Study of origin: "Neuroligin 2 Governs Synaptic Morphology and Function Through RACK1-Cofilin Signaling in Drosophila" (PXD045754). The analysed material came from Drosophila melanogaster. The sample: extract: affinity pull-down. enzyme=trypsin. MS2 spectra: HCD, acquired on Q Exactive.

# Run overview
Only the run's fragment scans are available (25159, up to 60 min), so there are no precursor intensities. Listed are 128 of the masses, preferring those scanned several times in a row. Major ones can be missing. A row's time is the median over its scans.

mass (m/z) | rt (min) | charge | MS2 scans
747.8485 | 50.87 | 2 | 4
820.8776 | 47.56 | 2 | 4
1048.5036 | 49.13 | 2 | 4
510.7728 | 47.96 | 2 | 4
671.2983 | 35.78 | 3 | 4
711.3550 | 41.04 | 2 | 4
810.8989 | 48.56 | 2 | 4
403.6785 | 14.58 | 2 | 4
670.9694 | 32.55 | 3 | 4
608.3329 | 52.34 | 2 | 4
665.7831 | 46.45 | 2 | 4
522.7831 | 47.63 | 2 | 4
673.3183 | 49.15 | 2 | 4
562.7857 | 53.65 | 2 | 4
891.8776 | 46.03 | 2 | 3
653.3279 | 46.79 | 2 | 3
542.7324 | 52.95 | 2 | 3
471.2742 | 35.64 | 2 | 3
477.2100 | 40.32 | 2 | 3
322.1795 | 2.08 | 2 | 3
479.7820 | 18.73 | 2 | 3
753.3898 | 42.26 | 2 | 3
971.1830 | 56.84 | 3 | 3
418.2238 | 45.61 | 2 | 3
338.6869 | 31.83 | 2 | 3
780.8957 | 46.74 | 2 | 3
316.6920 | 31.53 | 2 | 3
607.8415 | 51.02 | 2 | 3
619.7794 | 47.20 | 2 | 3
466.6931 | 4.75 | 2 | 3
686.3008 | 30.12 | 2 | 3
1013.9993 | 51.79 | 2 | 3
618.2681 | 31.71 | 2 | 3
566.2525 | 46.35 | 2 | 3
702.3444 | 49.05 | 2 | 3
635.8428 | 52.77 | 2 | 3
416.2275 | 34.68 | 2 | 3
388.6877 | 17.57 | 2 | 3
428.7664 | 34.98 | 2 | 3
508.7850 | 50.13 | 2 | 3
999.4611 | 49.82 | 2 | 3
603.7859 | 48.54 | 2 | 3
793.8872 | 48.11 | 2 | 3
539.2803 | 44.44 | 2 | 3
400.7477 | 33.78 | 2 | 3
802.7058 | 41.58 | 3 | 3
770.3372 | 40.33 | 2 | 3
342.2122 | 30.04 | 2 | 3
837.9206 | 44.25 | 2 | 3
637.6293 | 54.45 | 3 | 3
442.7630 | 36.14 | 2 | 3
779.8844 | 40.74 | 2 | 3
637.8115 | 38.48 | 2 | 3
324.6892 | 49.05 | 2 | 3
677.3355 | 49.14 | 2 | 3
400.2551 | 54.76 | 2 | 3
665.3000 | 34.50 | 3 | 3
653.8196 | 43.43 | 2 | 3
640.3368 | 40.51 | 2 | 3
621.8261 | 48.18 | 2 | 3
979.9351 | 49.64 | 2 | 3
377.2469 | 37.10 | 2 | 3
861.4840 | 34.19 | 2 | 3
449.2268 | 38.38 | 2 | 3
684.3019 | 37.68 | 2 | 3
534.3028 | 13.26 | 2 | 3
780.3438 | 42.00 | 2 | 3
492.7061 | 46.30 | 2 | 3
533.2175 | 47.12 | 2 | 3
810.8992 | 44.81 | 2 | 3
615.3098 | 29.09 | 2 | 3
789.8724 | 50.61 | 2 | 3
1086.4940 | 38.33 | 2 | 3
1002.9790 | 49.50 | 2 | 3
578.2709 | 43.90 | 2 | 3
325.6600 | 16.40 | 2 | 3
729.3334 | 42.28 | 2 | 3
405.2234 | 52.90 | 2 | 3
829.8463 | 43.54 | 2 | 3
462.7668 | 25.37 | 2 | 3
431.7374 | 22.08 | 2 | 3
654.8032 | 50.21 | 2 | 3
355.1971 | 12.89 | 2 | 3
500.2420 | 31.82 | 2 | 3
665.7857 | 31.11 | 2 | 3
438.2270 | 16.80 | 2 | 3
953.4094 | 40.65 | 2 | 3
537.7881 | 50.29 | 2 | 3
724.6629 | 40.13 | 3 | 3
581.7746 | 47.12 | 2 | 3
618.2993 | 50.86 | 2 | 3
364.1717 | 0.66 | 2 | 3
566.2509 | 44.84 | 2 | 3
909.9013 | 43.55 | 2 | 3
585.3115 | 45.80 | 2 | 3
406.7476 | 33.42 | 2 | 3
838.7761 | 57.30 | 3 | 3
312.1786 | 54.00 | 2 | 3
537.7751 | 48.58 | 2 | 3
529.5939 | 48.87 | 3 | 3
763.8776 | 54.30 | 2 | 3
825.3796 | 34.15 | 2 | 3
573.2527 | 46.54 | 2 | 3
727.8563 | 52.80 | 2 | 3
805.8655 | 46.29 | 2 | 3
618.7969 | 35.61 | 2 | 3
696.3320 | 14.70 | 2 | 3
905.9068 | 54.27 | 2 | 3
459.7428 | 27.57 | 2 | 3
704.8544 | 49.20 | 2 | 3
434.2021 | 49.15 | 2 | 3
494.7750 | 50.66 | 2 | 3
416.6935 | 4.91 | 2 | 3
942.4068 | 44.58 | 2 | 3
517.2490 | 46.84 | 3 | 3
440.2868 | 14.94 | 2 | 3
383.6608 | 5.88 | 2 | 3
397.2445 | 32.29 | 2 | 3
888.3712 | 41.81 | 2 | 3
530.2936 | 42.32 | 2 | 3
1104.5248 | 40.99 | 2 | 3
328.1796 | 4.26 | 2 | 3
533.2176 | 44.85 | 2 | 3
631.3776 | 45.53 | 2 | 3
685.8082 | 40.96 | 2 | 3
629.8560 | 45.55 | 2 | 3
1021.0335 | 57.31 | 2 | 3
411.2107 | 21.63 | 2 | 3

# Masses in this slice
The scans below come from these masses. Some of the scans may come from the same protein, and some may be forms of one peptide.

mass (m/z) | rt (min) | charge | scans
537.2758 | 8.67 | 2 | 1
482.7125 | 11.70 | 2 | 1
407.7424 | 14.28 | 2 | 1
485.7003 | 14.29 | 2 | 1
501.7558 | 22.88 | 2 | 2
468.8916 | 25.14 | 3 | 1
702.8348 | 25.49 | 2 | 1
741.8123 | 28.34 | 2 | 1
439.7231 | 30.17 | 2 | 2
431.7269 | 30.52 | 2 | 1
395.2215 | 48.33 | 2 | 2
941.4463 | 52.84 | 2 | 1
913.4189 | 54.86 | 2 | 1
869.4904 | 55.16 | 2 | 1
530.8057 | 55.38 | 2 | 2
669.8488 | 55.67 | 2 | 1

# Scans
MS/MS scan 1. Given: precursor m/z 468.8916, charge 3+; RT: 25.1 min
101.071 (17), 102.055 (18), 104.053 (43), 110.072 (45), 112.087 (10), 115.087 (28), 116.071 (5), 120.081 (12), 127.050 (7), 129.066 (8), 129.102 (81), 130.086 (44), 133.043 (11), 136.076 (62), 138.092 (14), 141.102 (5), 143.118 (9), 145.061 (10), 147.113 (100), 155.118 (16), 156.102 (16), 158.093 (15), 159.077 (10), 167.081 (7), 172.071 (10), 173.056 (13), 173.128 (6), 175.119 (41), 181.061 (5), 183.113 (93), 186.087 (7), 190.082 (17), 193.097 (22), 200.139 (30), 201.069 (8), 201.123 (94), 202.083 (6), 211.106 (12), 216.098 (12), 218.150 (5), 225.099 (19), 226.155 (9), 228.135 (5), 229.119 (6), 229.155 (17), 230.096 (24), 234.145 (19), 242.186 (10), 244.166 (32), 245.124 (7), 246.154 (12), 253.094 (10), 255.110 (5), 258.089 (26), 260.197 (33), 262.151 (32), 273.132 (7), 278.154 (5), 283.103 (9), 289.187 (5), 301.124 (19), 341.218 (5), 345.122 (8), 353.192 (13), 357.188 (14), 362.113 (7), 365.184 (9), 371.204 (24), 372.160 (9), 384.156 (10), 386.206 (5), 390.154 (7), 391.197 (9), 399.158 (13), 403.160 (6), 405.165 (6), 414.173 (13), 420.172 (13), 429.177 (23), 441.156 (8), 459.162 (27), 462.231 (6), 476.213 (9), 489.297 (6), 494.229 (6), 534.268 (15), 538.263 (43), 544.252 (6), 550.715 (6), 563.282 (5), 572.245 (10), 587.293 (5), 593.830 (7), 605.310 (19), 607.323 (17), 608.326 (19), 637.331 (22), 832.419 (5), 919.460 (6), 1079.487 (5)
Likeliest peptide: EVPC(cam)SNIAYHSK
Estimated confidence: 0.99
Source protein: Fatty acid synthase (FASN3, Q7PLB8)
Peaks accounted for: 147.113 = y1, 201.123 = a2, 129.102 = y1-18, 136.076 = Y immonium, 110.072 = H immonium, 130.086 = y1-17, 459.162 = internal PC(cam)SN, 371.204 = y3, 605.310 = y5, 234.145 = y2, 102.055 = a1, 534.268 = y4, 353.192 = y3-18, 211.106 = b2-18, 133.043 = C(cam) immonium, 345.122 = internal PC(cam)S, 362.113 = internal C(cam)SN, 229.119 = b2, 919.460 = y8, 386.206 = internal SNIA, 832.419 = y7, 587.293 = y5-18, 1079.487 = y9

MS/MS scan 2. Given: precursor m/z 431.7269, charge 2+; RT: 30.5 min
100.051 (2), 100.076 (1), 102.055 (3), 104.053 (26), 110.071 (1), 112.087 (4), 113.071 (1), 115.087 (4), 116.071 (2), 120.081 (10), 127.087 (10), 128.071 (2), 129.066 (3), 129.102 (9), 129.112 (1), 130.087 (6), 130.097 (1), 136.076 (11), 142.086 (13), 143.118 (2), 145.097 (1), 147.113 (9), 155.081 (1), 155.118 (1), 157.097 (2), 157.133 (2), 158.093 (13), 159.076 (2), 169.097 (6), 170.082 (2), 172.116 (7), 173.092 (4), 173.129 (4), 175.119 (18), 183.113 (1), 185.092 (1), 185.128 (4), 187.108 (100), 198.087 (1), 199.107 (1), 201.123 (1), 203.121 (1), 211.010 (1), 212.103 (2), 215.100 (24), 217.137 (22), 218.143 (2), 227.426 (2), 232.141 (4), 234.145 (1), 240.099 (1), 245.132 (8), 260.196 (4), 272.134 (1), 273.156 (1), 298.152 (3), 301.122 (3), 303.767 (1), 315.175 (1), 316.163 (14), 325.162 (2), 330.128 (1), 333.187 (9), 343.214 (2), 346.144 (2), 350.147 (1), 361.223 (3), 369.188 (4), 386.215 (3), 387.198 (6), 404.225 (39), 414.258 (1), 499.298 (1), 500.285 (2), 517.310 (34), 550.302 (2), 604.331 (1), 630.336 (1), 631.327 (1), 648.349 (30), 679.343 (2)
Likeliest peptide: DVMLATGR
Estimated confidence: 0.99
Source protein: Fatty acid synthase (FASN3, Q7PLB8)
Peaks accounted for: 187.108 = a2, 404.225 = y4, 517.310 = y5, 648.349 = y6, 104.053 = M immonium, 215.100 = b2, 217.137 = internal ML-28, 175.119 = y1, 316.163 = y3-17, 158.093 = y1-17, 333.187 = y3, 245.132 = internal ML, 387.198 = y4-17, 232.141 = y2, 112.087 = R-17 immonium, 173.092 = internal AT, 185.128 = internal LA, 386.215 = y4-18, 157.133 = internal LA-28, 346.144 = b3, 500.285 = y5-17, 159.076 = internal TG, 129.112 = R immonium, 145.097 = internal AT-28, 631.327 = y6-17, 499.298 = y5-18, 155.081 = internal AT-18, 315.175 = y3-18, 630.336 = y6-18

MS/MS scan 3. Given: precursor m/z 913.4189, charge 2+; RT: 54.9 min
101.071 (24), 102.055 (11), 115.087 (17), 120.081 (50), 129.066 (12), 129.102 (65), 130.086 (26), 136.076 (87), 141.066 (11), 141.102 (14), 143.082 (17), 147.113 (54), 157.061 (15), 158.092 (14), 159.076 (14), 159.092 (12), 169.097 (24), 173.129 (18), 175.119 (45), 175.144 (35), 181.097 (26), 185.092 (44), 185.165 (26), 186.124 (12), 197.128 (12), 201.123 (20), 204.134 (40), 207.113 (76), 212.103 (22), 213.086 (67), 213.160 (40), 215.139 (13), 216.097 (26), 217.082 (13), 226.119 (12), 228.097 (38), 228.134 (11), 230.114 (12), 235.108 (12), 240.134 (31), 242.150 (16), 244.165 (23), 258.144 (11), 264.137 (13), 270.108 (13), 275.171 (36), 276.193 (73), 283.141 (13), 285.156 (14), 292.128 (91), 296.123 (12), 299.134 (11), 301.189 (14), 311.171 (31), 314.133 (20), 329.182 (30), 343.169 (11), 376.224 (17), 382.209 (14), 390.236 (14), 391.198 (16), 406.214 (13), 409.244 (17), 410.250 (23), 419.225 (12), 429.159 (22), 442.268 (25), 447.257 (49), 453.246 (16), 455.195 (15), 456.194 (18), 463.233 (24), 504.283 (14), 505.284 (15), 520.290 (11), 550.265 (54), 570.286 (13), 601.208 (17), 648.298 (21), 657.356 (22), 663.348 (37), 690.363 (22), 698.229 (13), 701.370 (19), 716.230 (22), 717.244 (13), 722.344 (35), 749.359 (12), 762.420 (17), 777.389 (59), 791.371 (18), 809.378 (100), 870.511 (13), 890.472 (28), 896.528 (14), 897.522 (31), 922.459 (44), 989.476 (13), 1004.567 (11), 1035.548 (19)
Likeliest peptide: SFPDTDGDDIVISGMAGK via the M+1 peak
Estimated confidence: 0.99
Source protein: Fatty acid synthase (FASN3, Q7PLB8)
Peaks accounted for: 207.113 = a2, 129.102 = y1-18, 550.265 = y6, 147.113 = y1, 120.081 = F immonium, 204.134 = y2, 663.348 = y7, 275.171 = y3, 130.086 = y1-17, 463.233 = y5, 762.420 = y8, 406.214 = y4, 186.124 = y2-18, 235.108 = b2, 258.144 = y3-17

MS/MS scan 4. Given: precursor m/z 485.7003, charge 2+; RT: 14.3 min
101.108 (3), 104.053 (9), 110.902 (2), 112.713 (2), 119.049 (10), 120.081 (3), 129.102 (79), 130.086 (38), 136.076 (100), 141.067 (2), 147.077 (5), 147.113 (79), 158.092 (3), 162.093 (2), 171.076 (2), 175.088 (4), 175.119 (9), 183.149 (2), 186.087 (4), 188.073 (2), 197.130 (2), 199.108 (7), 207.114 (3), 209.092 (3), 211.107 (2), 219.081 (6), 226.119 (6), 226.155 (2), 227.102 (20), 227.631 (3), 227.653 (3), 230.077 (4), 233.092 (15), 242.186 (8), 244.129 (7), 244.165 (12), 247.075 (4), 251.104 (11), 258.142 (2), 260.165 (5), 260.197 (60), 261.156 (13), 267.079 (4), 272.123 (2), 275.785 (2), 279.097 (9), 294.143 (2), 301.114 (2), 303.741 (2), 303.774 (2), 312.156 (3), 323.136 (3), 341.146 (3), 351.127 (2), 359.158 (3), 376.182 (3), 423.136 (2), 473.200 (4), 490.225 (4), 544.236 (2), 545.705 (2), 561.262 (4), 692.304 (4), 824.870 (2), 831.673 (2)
Likeliest peptide: YDMANDNK
Estimated confidence: 0.99
Source protein: Fatty acid synthase (FASN3, Q7PLB8)
Peaks accounted for: 136.076 = Y immonium, 129.102 = y1-18, 147.113 = y1, 130.086 = y1-17, 261.156 = y2, 251.104 = a2, 104.053 = M immonium, 279.097 = b2, 244.129 = y2-17, 219.081 = internal DM-28, 247.075 = internal DM, 692.304 = y6, 490.225 = y4, 473.200 = y4-17, 561.262 = y5, 186.087 = internal AN, 230.077 = internal ND, 158.092 = internal AN-28, 376.182 = y3, 101.108 = K immonium, 359.158 = y3-17, 301.114 = internal AND, 544.236 = y5-17

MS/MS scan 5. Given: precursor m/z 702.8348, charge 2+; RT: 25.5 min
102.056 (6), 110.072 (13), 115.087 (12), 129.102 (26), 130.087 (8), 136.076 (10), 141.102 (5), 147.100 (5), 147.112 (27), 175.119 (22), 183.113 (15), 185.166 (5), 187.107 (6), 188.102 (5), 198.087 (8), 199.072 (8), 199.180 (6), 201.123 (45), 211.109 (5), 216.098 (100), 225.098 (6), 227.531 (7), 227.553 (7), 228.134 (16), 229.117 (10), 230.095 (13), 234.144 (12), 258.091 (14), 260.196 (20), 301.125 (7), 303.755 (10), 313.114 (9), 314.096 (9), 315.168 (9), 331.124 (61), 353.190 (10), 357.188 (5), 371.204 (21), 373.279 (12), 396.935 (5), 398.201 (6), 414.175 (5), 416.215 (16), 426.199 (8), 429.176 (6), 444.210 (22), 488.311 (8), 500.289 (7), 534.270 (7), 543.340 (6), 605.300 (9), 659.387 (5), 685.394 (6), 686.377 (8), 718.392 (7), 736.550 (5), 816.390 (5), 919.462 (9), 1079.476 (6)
Same neutral mass as scan 1, in a different charge state and at about the same time. Shared peaks include that scan's b2, y1, y2, y3, y4, y5, y8 and y9.
Likeliest peptide: EVPC(cam)SNIAYHSK
Estimated confidence: 0.99
Source protein: Fatty acid synthase (FASN3, Q7PLB8)
Peaks accounted for: 201.123 = a2, 147.112 = y1, 129.102 = y1-18, 371.204 = y3, 110.072 = H immonium, 234.144 = y2, 353.190 = y3-18, 229.117 = b2, 136.076 = Y immonium, 919.462 = y8, 315.168 = internal SNI, 605.300 = y5, 130.087 = y1-17, 718.392 = y6, 534.270 = y4, 102.056 = a1, 1079.476 = y9, 211.109 = b2-18

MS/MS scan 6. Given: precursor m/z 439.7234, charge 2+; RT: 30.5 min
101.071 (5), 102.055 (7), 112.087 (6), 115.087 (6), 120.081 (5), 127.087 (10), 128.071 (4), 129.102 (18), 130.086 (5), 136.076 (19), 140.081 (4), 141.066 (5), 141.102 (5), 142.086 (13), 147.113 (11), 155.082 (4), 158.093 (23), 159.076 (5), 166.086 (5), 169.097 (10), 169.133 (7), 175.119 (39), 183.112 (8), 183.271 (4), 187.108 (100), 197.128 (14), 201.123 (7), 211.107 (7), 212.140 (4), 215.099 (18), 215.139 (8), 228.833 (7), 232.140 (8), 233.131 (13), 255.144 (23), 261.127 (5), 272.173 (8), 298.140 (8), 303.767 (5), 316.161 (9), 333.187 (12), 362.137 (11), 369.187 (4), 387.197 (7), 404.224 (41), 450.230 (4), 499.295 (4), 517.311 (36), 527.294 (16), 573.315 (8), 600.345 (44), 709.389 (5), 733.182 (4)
Relative to scan 2, this peptide measures about 15.99 Da heavier. The peaks in common include scan 2's b2, y1, y2, y3, y4 and y5. Moved by the same mass: that scan's b3 to 362.137.
Likeliest peptide: DVM(ox)LATGR
Estimated confidence: 0.99
Source protein: Fatty acid synthase (FASN3, Q7PLB8)
Peaks accounted for: 187.108 = a2, 600.345 = y6-64, 404.224 = y4, 175.119 = y1, 517.311 = y5, 158.093 = y1-17, 215.099 = b2, 233.131 = internal M(ox)L-28, 333.187 = y3, 362.137 = b3, 316.161 = y3-17, 232.140 = y2, 298.140 = b3-64, 387.197 = y4-17, 112.087 = R-17 immonium, 141.066 = internal TG-18, 159.076 = internal TG, 261.127 = internal M(ox)L, 499.295 = y5-18

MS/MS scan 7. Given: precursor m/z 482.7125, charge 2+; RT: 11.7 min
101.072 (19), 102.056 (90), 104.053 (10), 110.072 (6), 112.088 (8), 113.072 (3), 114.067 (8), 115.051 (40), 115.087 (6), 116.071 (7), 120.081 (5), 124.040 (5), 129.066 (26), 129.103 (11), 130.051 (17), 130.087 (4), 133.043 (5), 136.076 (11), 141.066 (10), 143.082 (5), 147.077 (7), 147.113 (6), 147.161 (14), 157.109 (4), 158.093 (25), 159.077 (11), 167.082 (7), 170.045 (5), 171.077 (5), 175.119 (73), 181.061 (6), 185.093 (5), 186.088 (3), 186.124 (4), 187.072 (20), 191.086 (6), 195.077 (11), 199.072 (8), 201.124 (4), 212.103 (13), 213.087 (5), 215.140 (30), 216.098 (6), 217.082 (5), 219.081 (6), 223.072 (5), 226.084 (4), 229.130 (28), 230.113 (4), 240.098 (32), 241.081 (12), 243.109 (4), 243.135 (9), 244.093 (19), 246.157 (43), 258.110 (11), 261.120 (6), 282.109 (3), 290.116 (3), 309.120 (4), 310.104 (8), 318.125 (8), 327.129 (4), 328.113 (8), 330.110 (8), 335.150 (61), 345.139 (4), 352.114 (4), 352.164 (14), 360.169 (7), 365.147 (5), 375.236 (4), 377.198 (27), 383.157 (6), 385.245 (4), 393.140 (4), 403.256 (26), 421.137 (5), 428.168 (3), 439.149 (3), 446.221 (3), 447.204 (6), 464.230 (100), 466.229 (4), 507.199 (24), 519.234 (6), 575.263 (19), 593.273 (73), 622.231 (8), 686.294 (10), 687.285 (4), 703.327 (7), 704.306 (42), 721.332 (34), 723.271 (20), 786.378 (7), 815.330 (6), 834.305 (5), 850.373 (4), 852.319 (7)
Likeliest peptide: GGEQESMAR
Estimated confidence: 0.99
Source protein: Signal recognition particle 54 kDa protein (Srp54k, Q8T3P8)
Peaks accounted for: 464.230 = y4, 102.056 = E immonium, 175.119 = y1, 593.273 = y5, 246.157 = y2, 704.306 = y6-17, 115.051 = b2, 721.332 = y6, 240.098 = internal EQ-18, 229.130 = y2-17, 377.198 = y3, 158.093 = y1-17, 187.072 = internal GE, 101.072 = Q immonium, 244.093 = b3, 575.263 = y5-18, 352.164 = y6-18^2, 258.110 = internal EQ, 159.077 = internal GE-28, 104.053 = M immonium, 199.072 = internal ES-18, 112.088 = R-17 immonium, 360.169 = y3-17, 703.327 = y6-18, 447.204 = y4-17, 219.081 = internal SM, 216.098 = a3, 191.086 = internal SM-28, 217.082 = internal ES, 327.129 = internal QES-18, 226.084 = b3-18, 230.113 = internal EQ-28, 157.109 = y1-18, 850.373 = y7, 345.139 = internal QES, 446.221 = y4-18, 290.116 = internal SMA
Probably mixed in: LETDGDC(cam)R/2 at m/z 483.20, with 243.135 = b2, 335.150 = y2, 507.199 = y4, 622.231 = y5, 723.271 = y6, 852.319 = y7

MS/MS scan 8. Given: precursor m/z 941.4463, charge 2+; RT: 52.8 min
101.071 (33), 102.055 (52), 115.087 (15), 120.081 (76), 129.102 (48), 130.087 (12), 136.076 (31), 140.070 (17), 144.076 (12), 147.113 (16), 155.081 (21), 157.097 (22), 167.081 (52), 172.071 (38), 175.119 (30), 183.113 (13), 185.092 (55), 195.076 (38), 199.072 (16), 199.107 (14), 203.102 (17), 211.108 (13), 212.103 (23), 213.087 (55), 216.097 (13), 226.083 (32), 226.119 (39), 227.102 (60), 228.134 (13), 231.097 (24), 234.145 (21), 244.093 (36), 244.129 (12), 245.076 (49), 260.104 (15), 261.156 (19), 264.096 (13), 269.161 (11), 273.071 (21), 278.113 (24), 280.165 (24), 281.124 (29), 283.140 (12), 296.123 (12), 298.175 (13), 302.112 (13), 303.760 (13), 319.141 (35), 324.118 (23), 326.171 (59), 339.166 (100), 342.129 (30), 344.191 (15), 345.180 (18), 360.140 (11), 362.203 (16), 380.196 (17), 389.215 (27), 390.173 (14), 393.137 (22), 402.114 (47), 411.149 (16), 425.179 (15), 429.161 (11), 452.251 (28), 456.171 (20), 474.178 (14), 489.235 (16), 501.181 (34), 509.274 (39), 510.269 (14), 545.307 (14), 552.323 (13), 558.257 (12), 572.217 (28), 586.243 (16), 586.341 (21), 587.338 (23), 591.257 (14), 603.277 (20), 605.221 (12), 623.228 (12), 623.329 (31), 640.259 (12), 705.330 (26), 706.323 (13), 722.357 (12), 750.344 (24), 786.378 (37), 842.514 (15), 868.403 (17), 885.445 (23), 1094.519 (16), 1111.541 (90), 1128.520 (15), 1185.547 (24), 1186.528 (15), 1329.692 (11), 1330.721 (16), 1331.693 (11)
Likeliest peptide: ETENPSIPEVYNFQSK
Estimated confidence: 0.99
Source protein: Fatty acid synthase (FASN3, Q7PLB8)
Peaks accounted for: 1111.541 = y9, 120.081 = F immonium, 326.171 = internal PEV, 213.087 = b2-18, 102.055 = a1, 129.102 = y1-18, 509.274 = y4, 786.378 = y6, 101.071 = Q immonium, 136.076 = Y immonium, 342.129 = b3-18, 750.344 = internal PEVYNF, 231.097 = b2, 280.165 = internal PSI-18, 885.445 = y7, 234.145 = y2, 456.171 = b4-18, 603.277 = internal PEVYN, 345.180 = y3-17, 203.102 = a2, 868.403 = b8, 489.235 = internal PEVY, 147.113 = y1, 362.203 = y3, 1094.519 = y9-17, 344.191 = y3-18, 425.179 = internal YNF, 474.178 = b4, 298.175 = internal PSI, 130.087 = y1-17, 640.259 = b6-18, 360.140 = b3
Probably mixed in: NGFPGPQGPYYC(cam)GVGANK/2 at m/z 941.93, with 172.071 = b2, 261.156 = y2, 319.141 = b3, 389.215 = y4, 545.307 = y6, 705.330 = y7, 1128.520 = y10

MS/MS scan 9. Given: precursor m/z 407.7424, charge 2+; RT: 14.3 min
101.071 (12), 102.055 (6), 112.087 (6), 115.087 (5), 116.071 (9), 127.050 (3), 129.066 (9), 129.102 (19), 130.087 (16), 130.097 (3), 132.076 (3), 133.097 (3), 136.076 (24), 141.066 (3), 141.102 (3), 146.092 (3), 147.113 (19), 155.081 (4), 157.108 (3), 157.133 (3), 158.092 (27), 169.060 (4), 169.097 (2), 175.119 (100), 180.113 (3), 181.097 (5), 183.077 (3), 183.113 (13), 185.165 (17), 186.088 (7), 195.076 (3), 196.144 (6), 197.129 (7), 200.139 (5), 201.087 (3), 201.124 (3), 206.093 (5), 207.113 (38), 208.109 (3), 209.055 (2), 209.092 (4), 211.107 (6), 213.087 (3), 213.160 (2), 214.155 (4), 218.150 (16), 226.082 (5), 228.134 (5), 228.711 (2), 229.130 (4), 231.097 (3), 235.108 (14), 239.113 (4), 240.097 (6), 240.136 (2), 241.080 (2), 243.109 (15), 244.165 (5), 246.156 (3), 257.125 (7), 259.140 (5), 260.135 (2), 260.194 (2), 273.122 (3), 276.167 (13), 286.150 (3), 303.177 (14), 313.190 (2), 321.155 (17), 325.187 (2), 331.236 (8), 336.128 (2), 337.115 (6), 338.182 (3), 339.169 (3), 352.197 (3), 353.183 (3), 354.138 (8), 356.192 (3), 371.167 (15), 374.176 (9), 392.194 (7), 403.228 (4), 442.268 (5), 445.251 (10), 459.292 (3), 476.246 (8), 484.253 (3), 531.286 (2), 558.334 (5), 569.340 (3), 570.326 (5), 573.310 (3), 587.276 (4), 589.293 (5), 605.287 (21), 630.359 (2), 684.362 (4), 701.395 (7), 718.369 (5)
Likeliest peptide: LNQQIAK
Estimated confidence: 0.99
Source protein: Signal recognition particle 54 kDa protein (Srp54k, Q8T3P8)
Peaks accounted for: 147.113 = y1, 129.102 = y1-18, 218.150 = y2, 130.087 = y1-17, 101.071 = Q immonium, 331.236 = y3, 701.395 = y6, 211.107 = b2-17, 570.326 = y5-17, 228.134 = b2, 200.139 = a2, 442.268 = y4-17, 684.362 = y6-17, 338.182 = b3-18, 201.124 = y2-17, 459.292 = y4, 484.253 = b4, 356.192 = b3, 339.169 = b3-17

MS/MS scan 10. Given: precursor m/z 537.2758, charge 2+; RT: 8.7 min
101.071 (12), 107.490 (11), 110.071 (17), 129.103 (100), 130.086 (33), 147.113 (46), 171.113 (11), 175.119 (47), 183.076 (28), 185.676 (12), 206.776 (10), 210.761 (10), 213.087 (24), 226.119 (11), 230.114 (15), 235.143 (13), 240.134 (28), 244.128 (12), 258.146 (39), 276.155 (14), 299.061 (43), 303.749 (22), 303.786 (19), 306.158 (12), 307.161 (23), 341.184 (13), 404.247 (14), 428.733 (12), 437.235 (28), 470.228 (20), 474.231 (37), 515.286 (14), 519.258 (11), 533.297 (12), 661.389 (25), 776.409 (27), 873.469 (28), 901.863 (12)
Likeliest peptide: (ac)-SAPDKEKEK
Estimated confidence: 0.99
Source protein: Probable 26S proteasome complex subunit sem1 (Sem1, Q9VM46)
Peaks accounted for: 129.103 = y1-18, 147.113 = y1, 258.146 = y2-18, 130.086 = y1-17, 437.235 = y7^2, 873.469 = y7, 183.076 = b2-18, 776.409 = y6, 661.389 = y5, 470.228 = internal PDKE, 515.286 = y4-18, 404.247 = y3, 276.155 = y2, 341.184 = internal PDK, 533.297 = y4

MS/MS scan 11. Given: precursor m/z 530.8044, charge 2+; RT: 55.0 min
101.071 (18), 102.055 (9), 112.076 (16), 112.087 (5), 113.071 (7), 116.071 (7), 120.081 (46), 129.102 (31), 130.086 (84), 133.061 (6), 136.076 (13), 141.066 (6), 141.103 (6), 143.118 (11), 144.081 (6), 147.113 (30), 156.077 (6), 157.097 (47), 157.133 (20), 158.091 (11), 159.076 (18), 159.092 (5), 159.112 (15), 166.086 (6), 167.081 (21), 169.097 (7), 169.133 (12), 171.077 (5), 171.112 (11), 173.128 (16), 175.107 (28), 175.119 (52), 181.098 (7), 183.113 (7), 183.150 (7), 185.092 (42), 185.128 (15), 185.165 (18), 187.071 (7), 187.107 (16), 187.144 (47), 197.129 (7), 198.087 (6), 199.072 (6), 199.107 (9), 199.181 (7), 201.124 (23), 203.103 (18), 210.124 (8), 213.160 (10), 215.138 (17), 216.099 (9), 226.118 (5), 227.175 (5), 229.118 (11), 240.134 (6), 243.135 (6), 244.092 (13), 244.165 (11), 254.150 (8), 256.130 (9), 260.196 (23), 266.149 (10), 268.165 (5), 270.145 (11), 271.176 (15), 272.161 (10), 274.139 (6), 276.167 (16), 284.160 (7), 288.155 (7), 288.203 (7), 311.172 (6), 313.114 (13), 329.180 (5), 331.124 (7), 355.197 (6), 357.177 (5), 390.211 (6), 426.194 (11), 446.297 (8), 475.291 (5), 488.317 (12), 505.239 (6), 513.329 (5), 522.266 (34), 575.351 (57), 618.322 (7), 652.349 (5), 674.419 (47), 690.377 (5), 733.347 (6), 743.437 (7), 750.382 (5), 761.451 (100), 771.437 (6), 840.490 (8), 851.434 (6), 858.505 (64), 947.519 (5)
Likeliest peptide: TTPSVSSLIR
Estimated confidence: 0.99
Source protein: Fatty acid synthase (FASN3, Q7PLB8)
Peaks accounted for: 761.451 = y7, 858.505 = y8, 575.351 = y5, 175.119 = y1, 674.419 = y6, 185.092 = b2-18, 175.107 = a2, 203.103 = b2, 271.176 = y2-17, 488.317 = y4, 270.145 = internal SSL-18, 158.091 = y1-17, 272.161 = a3, 266.149 = internal PSV-18, 256.130 = internal SVS-18, 840.490 = y8-18, 743.437 = y7-18, 288.155 = internal SSL, 288.203 = y2, 284.160 = internal PSV, 274.139 = internal SVS, 112.087 = R-17 immonium
Probably mixed in: TLLDIDNTR/2 at m/z 530.78, with 215.138 = b2, 276.167 = y2, 390.211 = y3, 505.239 = y4, 618.322 = y5, 733.347 = y6

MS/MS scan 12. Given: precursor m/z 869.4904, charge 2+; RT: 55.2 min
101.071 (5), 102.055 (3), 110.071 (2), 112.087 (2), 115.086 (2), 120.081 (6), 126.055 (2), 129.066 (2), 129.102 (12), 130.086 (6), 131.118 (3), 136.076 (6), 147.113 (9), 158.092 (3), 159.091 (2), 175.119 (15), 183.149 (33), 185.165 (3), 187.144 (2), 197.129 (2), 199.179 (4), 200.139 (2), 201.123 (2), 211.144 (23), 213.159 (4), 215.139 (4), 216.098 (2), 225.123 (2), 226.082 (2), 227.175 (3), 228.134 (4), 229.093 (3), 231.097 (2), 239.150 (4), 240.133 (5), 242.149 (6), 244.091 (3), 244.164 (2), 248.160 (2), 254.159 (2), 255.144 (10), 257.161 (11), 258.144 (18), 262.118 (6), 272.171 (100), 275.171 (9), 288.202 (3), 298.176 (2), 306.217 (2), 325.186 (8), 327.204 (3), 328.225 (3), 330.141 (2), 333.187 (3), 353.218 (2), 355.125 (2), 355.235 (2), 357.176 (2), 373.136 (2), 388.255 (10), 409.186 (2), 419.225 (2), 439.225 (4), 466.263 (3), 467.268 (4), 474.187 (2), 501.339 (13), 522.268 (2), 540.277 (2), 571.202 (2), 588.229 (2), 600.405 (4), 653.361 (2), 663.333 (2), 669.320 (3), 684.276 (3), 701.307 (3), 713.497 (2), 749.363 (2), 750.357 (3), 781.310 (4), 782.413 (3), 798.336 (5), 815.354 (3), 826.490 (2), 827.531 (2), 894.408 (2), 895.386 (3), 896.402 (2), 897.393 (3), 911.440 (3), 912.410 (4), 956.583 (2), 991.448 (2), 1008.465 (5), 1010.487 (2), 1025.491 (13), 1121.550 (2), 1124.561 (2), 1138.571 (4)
Likeliest peptide: IPINNTEENLVLLQK
Estimated confidence: 0.99
Source protein: Fatty acid synthase (FASN3, Q7PLB8)
Peaks accounted for: 183.149 = a2, 211.144 = b2, 258.144 = y2-17, 501.339 = y4, 1025.491 = b9, 129.102 = y1-18, 257.161 = y2-18, 388.255 = y3, 147.113 = y1, 275.171 = y2, 325.186 = internal PIN, 130.086 = y1-17, 101.071 = Q immonium, 1008.465 = b9-17, 1138.571 = b10, 600.405 = y5, 911.440 = b8, 327.204 = internal NLV, 669.320 = internal PINNTE, 782.413 = b7, 102.055 = E immonium, 540.277 = internal PINNT, 827.531 = y7, 306.217 = b3-18, 956.583 = y8, 894.408 = b8-17, 355.235 = internal LLQ, 357.176 = internal ENL, 1121.550 = b10-17, 373.136 = internal EEN, 713.497 = y6, 355.125 = internal EEN-18, 330.141 = internal NNT, 653.361 = b6

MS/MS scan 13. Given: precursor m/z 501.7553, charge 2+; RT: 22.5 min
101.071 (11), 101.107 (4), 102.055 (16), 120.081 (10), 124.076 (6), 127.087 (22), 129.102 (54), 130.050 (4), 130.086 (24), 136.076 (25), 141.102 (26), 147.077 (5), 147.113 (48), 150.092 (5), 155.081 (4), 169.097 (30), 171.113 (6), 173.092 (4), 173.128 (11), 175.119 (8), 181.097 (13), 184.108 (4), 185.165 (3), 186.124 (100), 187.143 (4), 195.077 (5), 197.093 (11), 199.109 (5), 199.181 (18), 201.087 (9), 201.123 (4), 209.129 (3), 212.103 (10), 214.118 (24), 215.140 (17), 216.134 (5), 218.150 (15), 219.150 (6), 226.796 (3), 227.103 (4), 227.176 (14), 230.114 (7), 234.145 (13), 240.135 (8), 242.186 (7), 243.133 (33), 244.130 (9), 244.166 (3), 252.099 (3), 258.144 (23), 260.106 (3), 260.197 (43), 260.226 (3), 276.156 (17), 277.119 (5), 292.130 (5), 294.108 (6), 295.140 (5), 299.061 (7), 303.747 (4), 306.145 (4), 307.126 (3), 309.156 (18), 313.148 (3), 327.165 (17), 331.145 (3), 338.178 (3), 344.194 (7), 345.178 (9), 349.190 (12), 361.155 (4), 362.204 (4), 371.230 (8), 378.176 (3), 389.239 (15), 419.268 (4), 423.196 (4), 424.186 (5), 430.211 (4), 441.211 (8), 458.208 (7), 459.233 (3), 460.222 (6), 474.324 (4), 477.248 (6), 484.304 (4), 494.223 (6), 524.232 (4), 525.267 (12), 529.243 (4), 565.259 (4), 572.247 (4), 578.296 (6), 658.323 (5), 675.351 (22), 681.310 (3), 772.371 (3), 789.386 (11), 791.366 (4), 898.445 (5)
Likeliest peptide: NVNPTQMAK
Estimated confidence: 0.99
Source protein: Signal recognition particle 54 kDa protein (Srp54k, Q8T3P8)
Peaks accounted for: 186.124 = a2, 129.102 = y1-18, 147.113 = y1, 214.118 = b2, 130.086 = y1-17, 675.351 = y6, 309.156 = internal PTQ-18, 327.165 = internal PTQ, 218.150 = y2, 349.190 = y3, 197.093 = b2-17, 101.071 = Q immonium, 789.386 = y7, 441.211 = internal NPTQ, 458.208 = internal PTQM, 460.222 = y4-17, 477.248 = y4, 578.296 = y5, 295.140 = internal NPT-18, 658.323 = y6-17, 529.243 = internal PTQMA, 201.123 = y2-17, 361.155 = internal TQM, 101.107 = K immonium, 331.145 = internal QMA, 338.178 = y6^2, 313.148 = internal NPT, 772.371 = y7-17

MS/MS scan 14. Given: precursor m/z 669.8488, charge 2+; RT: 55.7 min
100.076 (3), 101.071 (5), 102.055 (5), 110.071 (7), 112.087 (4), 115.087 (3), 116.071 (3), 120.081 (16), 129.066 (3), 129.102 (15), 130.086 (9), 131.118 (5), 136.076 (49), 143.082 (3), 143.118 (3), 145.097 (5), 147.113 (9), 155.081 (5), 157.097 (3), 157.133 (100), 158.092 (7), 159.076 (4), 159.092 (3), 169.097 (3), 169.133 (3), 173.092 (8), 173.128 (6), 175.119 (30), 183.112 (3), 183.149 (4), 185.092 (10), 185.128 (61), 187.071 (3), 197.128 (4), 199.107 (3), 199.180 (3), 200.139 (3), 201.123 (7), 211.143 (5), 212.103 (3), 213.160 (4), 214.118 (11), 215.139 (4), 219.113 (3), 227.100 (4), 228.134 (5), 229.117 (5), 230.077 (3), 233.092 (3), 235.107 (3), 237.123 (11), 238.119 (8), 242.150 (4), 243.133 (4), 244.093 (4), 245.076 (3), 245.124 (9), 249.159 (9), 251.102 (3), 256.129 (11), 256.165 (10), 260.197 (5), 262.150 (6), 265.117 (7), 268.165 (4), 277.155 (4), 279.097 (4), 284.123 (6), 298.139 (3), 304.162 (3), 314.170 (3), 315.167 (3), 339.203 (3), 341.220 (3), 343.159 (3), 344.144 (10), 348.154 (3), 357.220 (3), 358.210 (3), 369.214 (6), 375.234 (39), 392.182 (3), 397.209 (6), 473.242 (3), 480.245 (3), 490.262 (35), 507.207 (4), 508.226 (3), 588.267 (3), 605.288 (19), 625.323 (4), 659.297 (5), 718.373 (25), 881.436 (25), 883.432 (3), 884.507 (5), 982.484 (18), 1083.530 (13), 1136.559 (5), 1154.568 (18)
Likeliest peptide: AIATTYLDDLSR
Estimated confidence: 0.99
Source protein: Fatty acid synthase (FASN3, Q7PLB8)
Peaks accounted for: 157.133 = a2, 185.128 = b2, 136.076 = Y immonium, 375.234 = y3, 490.262 = y4, 175.119 = y1, 718.373 = y6, 881.436 = y7, 605.288 = y5, 1154.568 = y10, 982.484 = y8, 1083.530 = y9, 237.123 = internal TY-28, 344.144 = internal LDD, 256.165 = b3, 249.159 = internal YL-28, 245.124 = y2-17, 173.092 = internal AT, 201.123 = internal LS, 265.117 = internal TY, 158.092 = y1-17, 173.128 = internal LS-28, 262.150 = y2, 1136.559 = y10-18, 229.117 = internal LD, 145.097 = internal AT-28, 155.081 = internal AT-18, 277.155 = internal YL, 507.207 = internal YLDD, 112.087 = R-17 immonium, 625.323 = y11-18^2, 588.267 = y5-17, 392.182 = internal YLD, 358.210 = y3-17, 183.112 = internal LS-18, 339.203 = b4-18

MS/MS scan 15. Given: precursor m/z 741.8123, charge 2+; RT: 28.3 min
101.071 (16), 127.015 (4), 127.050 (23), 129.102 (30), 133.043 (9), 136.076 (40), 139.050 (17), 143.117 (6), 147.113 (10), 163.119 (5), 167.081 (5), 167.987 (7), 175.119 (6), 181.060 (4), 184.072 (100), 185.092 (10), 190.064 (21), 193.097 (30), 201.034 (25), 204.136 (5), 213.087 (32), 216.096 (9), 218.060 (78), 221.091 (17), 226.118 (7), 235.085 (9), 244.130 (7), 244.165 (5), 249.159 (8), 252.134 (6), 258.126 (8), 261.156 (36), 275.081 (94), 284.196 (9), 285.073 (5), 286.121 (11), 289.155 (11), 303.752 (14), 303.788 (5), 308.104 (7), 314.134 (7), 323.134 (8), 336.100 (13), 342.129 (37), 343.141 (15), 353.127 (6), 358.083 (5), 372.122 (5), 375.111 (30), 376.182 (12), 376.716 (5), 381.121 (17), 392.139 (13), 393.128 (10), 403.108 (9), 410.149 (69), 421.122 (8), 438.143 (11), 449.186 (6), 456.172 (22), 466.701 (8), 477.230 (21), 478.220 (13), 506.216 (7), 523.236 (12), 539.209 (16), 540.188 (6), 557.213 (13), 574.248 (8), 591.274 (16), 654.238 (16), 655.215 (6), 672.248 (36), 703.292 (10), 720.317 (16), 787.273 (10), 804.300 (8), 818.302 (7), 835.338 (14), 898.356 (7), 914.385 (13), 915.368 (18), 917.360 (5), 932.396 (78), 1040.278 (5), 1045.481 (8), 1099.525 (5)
Likeliest peptide: GC(cam)GYIPDENTDNK
Estimated confidence: 0.99
Source protein: GEO05126p1 (Dmel\CG6329, Q7K188)
Peaks accounted for: 275.081 = b3, 932.396 = y8, 218.060 = b2, 410.149 = a4, 136.076 = Y immonium, 342.129 = internal PDE, 261.156 = y2, 672.248 = internal PDENTD, 129.102 = y1-18, 456.172 = internal PDEN, 477.230 = y4, 190.064 = a2, 915.368 = y8-17, 381.121 = internal C(cam)GY, 720.317 = y6, 591.274 = y5, 835.338 = y7, 914.385 = y8-18, 376.182 = y3, 438.143 = b4, 147.113 = y1, 703.292 = y6-17, 133.043 = C(cam) immonium, 574.248 = y5-17, 1045.481 = y9, 466.701 = y8^2, 244.130 = y2-17

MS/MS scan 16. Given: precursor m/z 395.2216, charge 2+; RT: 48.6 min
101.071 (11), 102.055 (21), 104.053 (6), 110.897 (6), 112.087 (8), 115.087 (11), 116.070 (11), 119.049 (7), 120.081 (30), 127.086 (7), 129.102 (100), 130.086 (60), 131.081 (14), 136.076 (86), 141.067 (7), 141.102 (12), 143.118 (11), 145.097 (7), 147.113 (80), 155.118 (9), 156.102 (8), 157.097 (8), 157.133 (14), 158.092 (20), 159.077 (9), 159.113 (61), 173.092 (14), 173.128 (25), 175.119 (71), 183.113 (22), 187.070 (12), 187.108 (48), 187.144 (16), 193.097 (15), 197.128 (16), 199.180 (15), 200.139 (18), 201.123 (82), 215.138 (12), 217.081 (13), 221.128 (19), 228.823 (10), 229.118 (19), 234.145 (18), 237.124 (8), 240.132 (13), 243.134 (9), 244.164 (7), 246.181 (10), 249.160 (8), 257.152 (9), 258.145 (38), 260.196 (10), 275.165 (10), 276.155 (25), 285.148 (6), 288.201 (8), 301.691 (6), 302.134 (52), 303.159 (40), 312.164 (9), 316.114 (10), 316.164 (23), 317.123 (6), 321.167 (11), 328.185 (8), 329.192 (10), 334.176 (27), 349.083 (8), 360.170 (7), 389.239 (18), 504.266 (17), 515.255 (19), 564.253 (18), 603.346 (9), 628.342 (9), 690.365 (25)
Likeliest peptide: VSVDLEK
Estimated confidence: 0.99
Source protein: Fatty acid synthase (FASN3, Q7PLB8)
Peaks accounted for: 129.102 = y1-18, 147.113 = y1, 159.113 = a2, 130.086 = y1-17, 302.134 = internal SVD, 187.108 = b2, 258.145 = y2-18, 276.155 = y2, 690.365 = y6, 102.055 = E immonium, 389.239 = y3, 504.266 = y4, 328.185 = internal VDL

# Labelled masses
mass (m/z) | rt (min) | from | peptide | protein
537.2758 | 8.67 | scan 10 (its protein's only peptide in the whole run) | (ac)-SAPDKEKEK | Sem1 (rests on one peptide)
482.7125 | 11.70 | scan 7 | GGEQESMAR | Srp54k
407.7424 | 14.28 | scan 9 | LNQQIAK | Srp54k
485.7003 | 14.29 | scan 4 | YDMANDNK | FASN3
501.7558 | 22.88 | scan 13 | NVNPTQMAK | Srp54k
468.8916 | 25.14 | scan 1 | EVPC(cam)SNIAYHSK | FASN3
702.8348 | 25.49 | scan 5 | EVPC(cam)SNIAYHSK | FASN3
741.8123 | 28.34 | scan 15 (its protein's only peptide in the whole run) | GC(cam)GYIPDENTDNK | GEO05126p1 (Q7K188) (rests on one peptide)
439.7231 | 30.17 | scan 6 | DVM(ox)LATGR | FASN3
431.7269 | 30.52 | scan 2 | DVMLATGR | FASN3
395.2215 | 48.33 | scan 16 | VSVDLEK | FASN3
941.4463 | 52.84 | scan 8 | ETENPSIPEVYNFQSK | FASN3
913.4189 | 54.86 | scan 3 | SFPDTDGDDIVISGMAGK via the M+1 peak | FASN3
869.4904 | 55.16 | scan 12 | IPINNTEENLVLLQK | FASN3
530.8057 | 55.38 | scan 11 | TTPSVSSLIR | FASN3
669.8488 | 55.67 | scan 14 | AIATTYLDDLSR | FASN3

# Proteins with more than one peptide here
- Scans 1, 2, 3, 4, 5, 6, 8, 11, 12, 14 and 16: 9 peptides of Fatty acid synthase (FASN3, Q7PLB8). These scans cover residues 12-29, 633-639, 698-709, 849-858, 981-996, 1278-1292, 1454-1461, 1652-1659 and 1871-1882 of its 2394 residues.
- Scans 7, 9 and 13: 3 peptides of Signal recognition particle 54 kDa protein (Srp54k, Q8T3P8). These scans cover residues 363-371 and 449-464 of its 569 residues.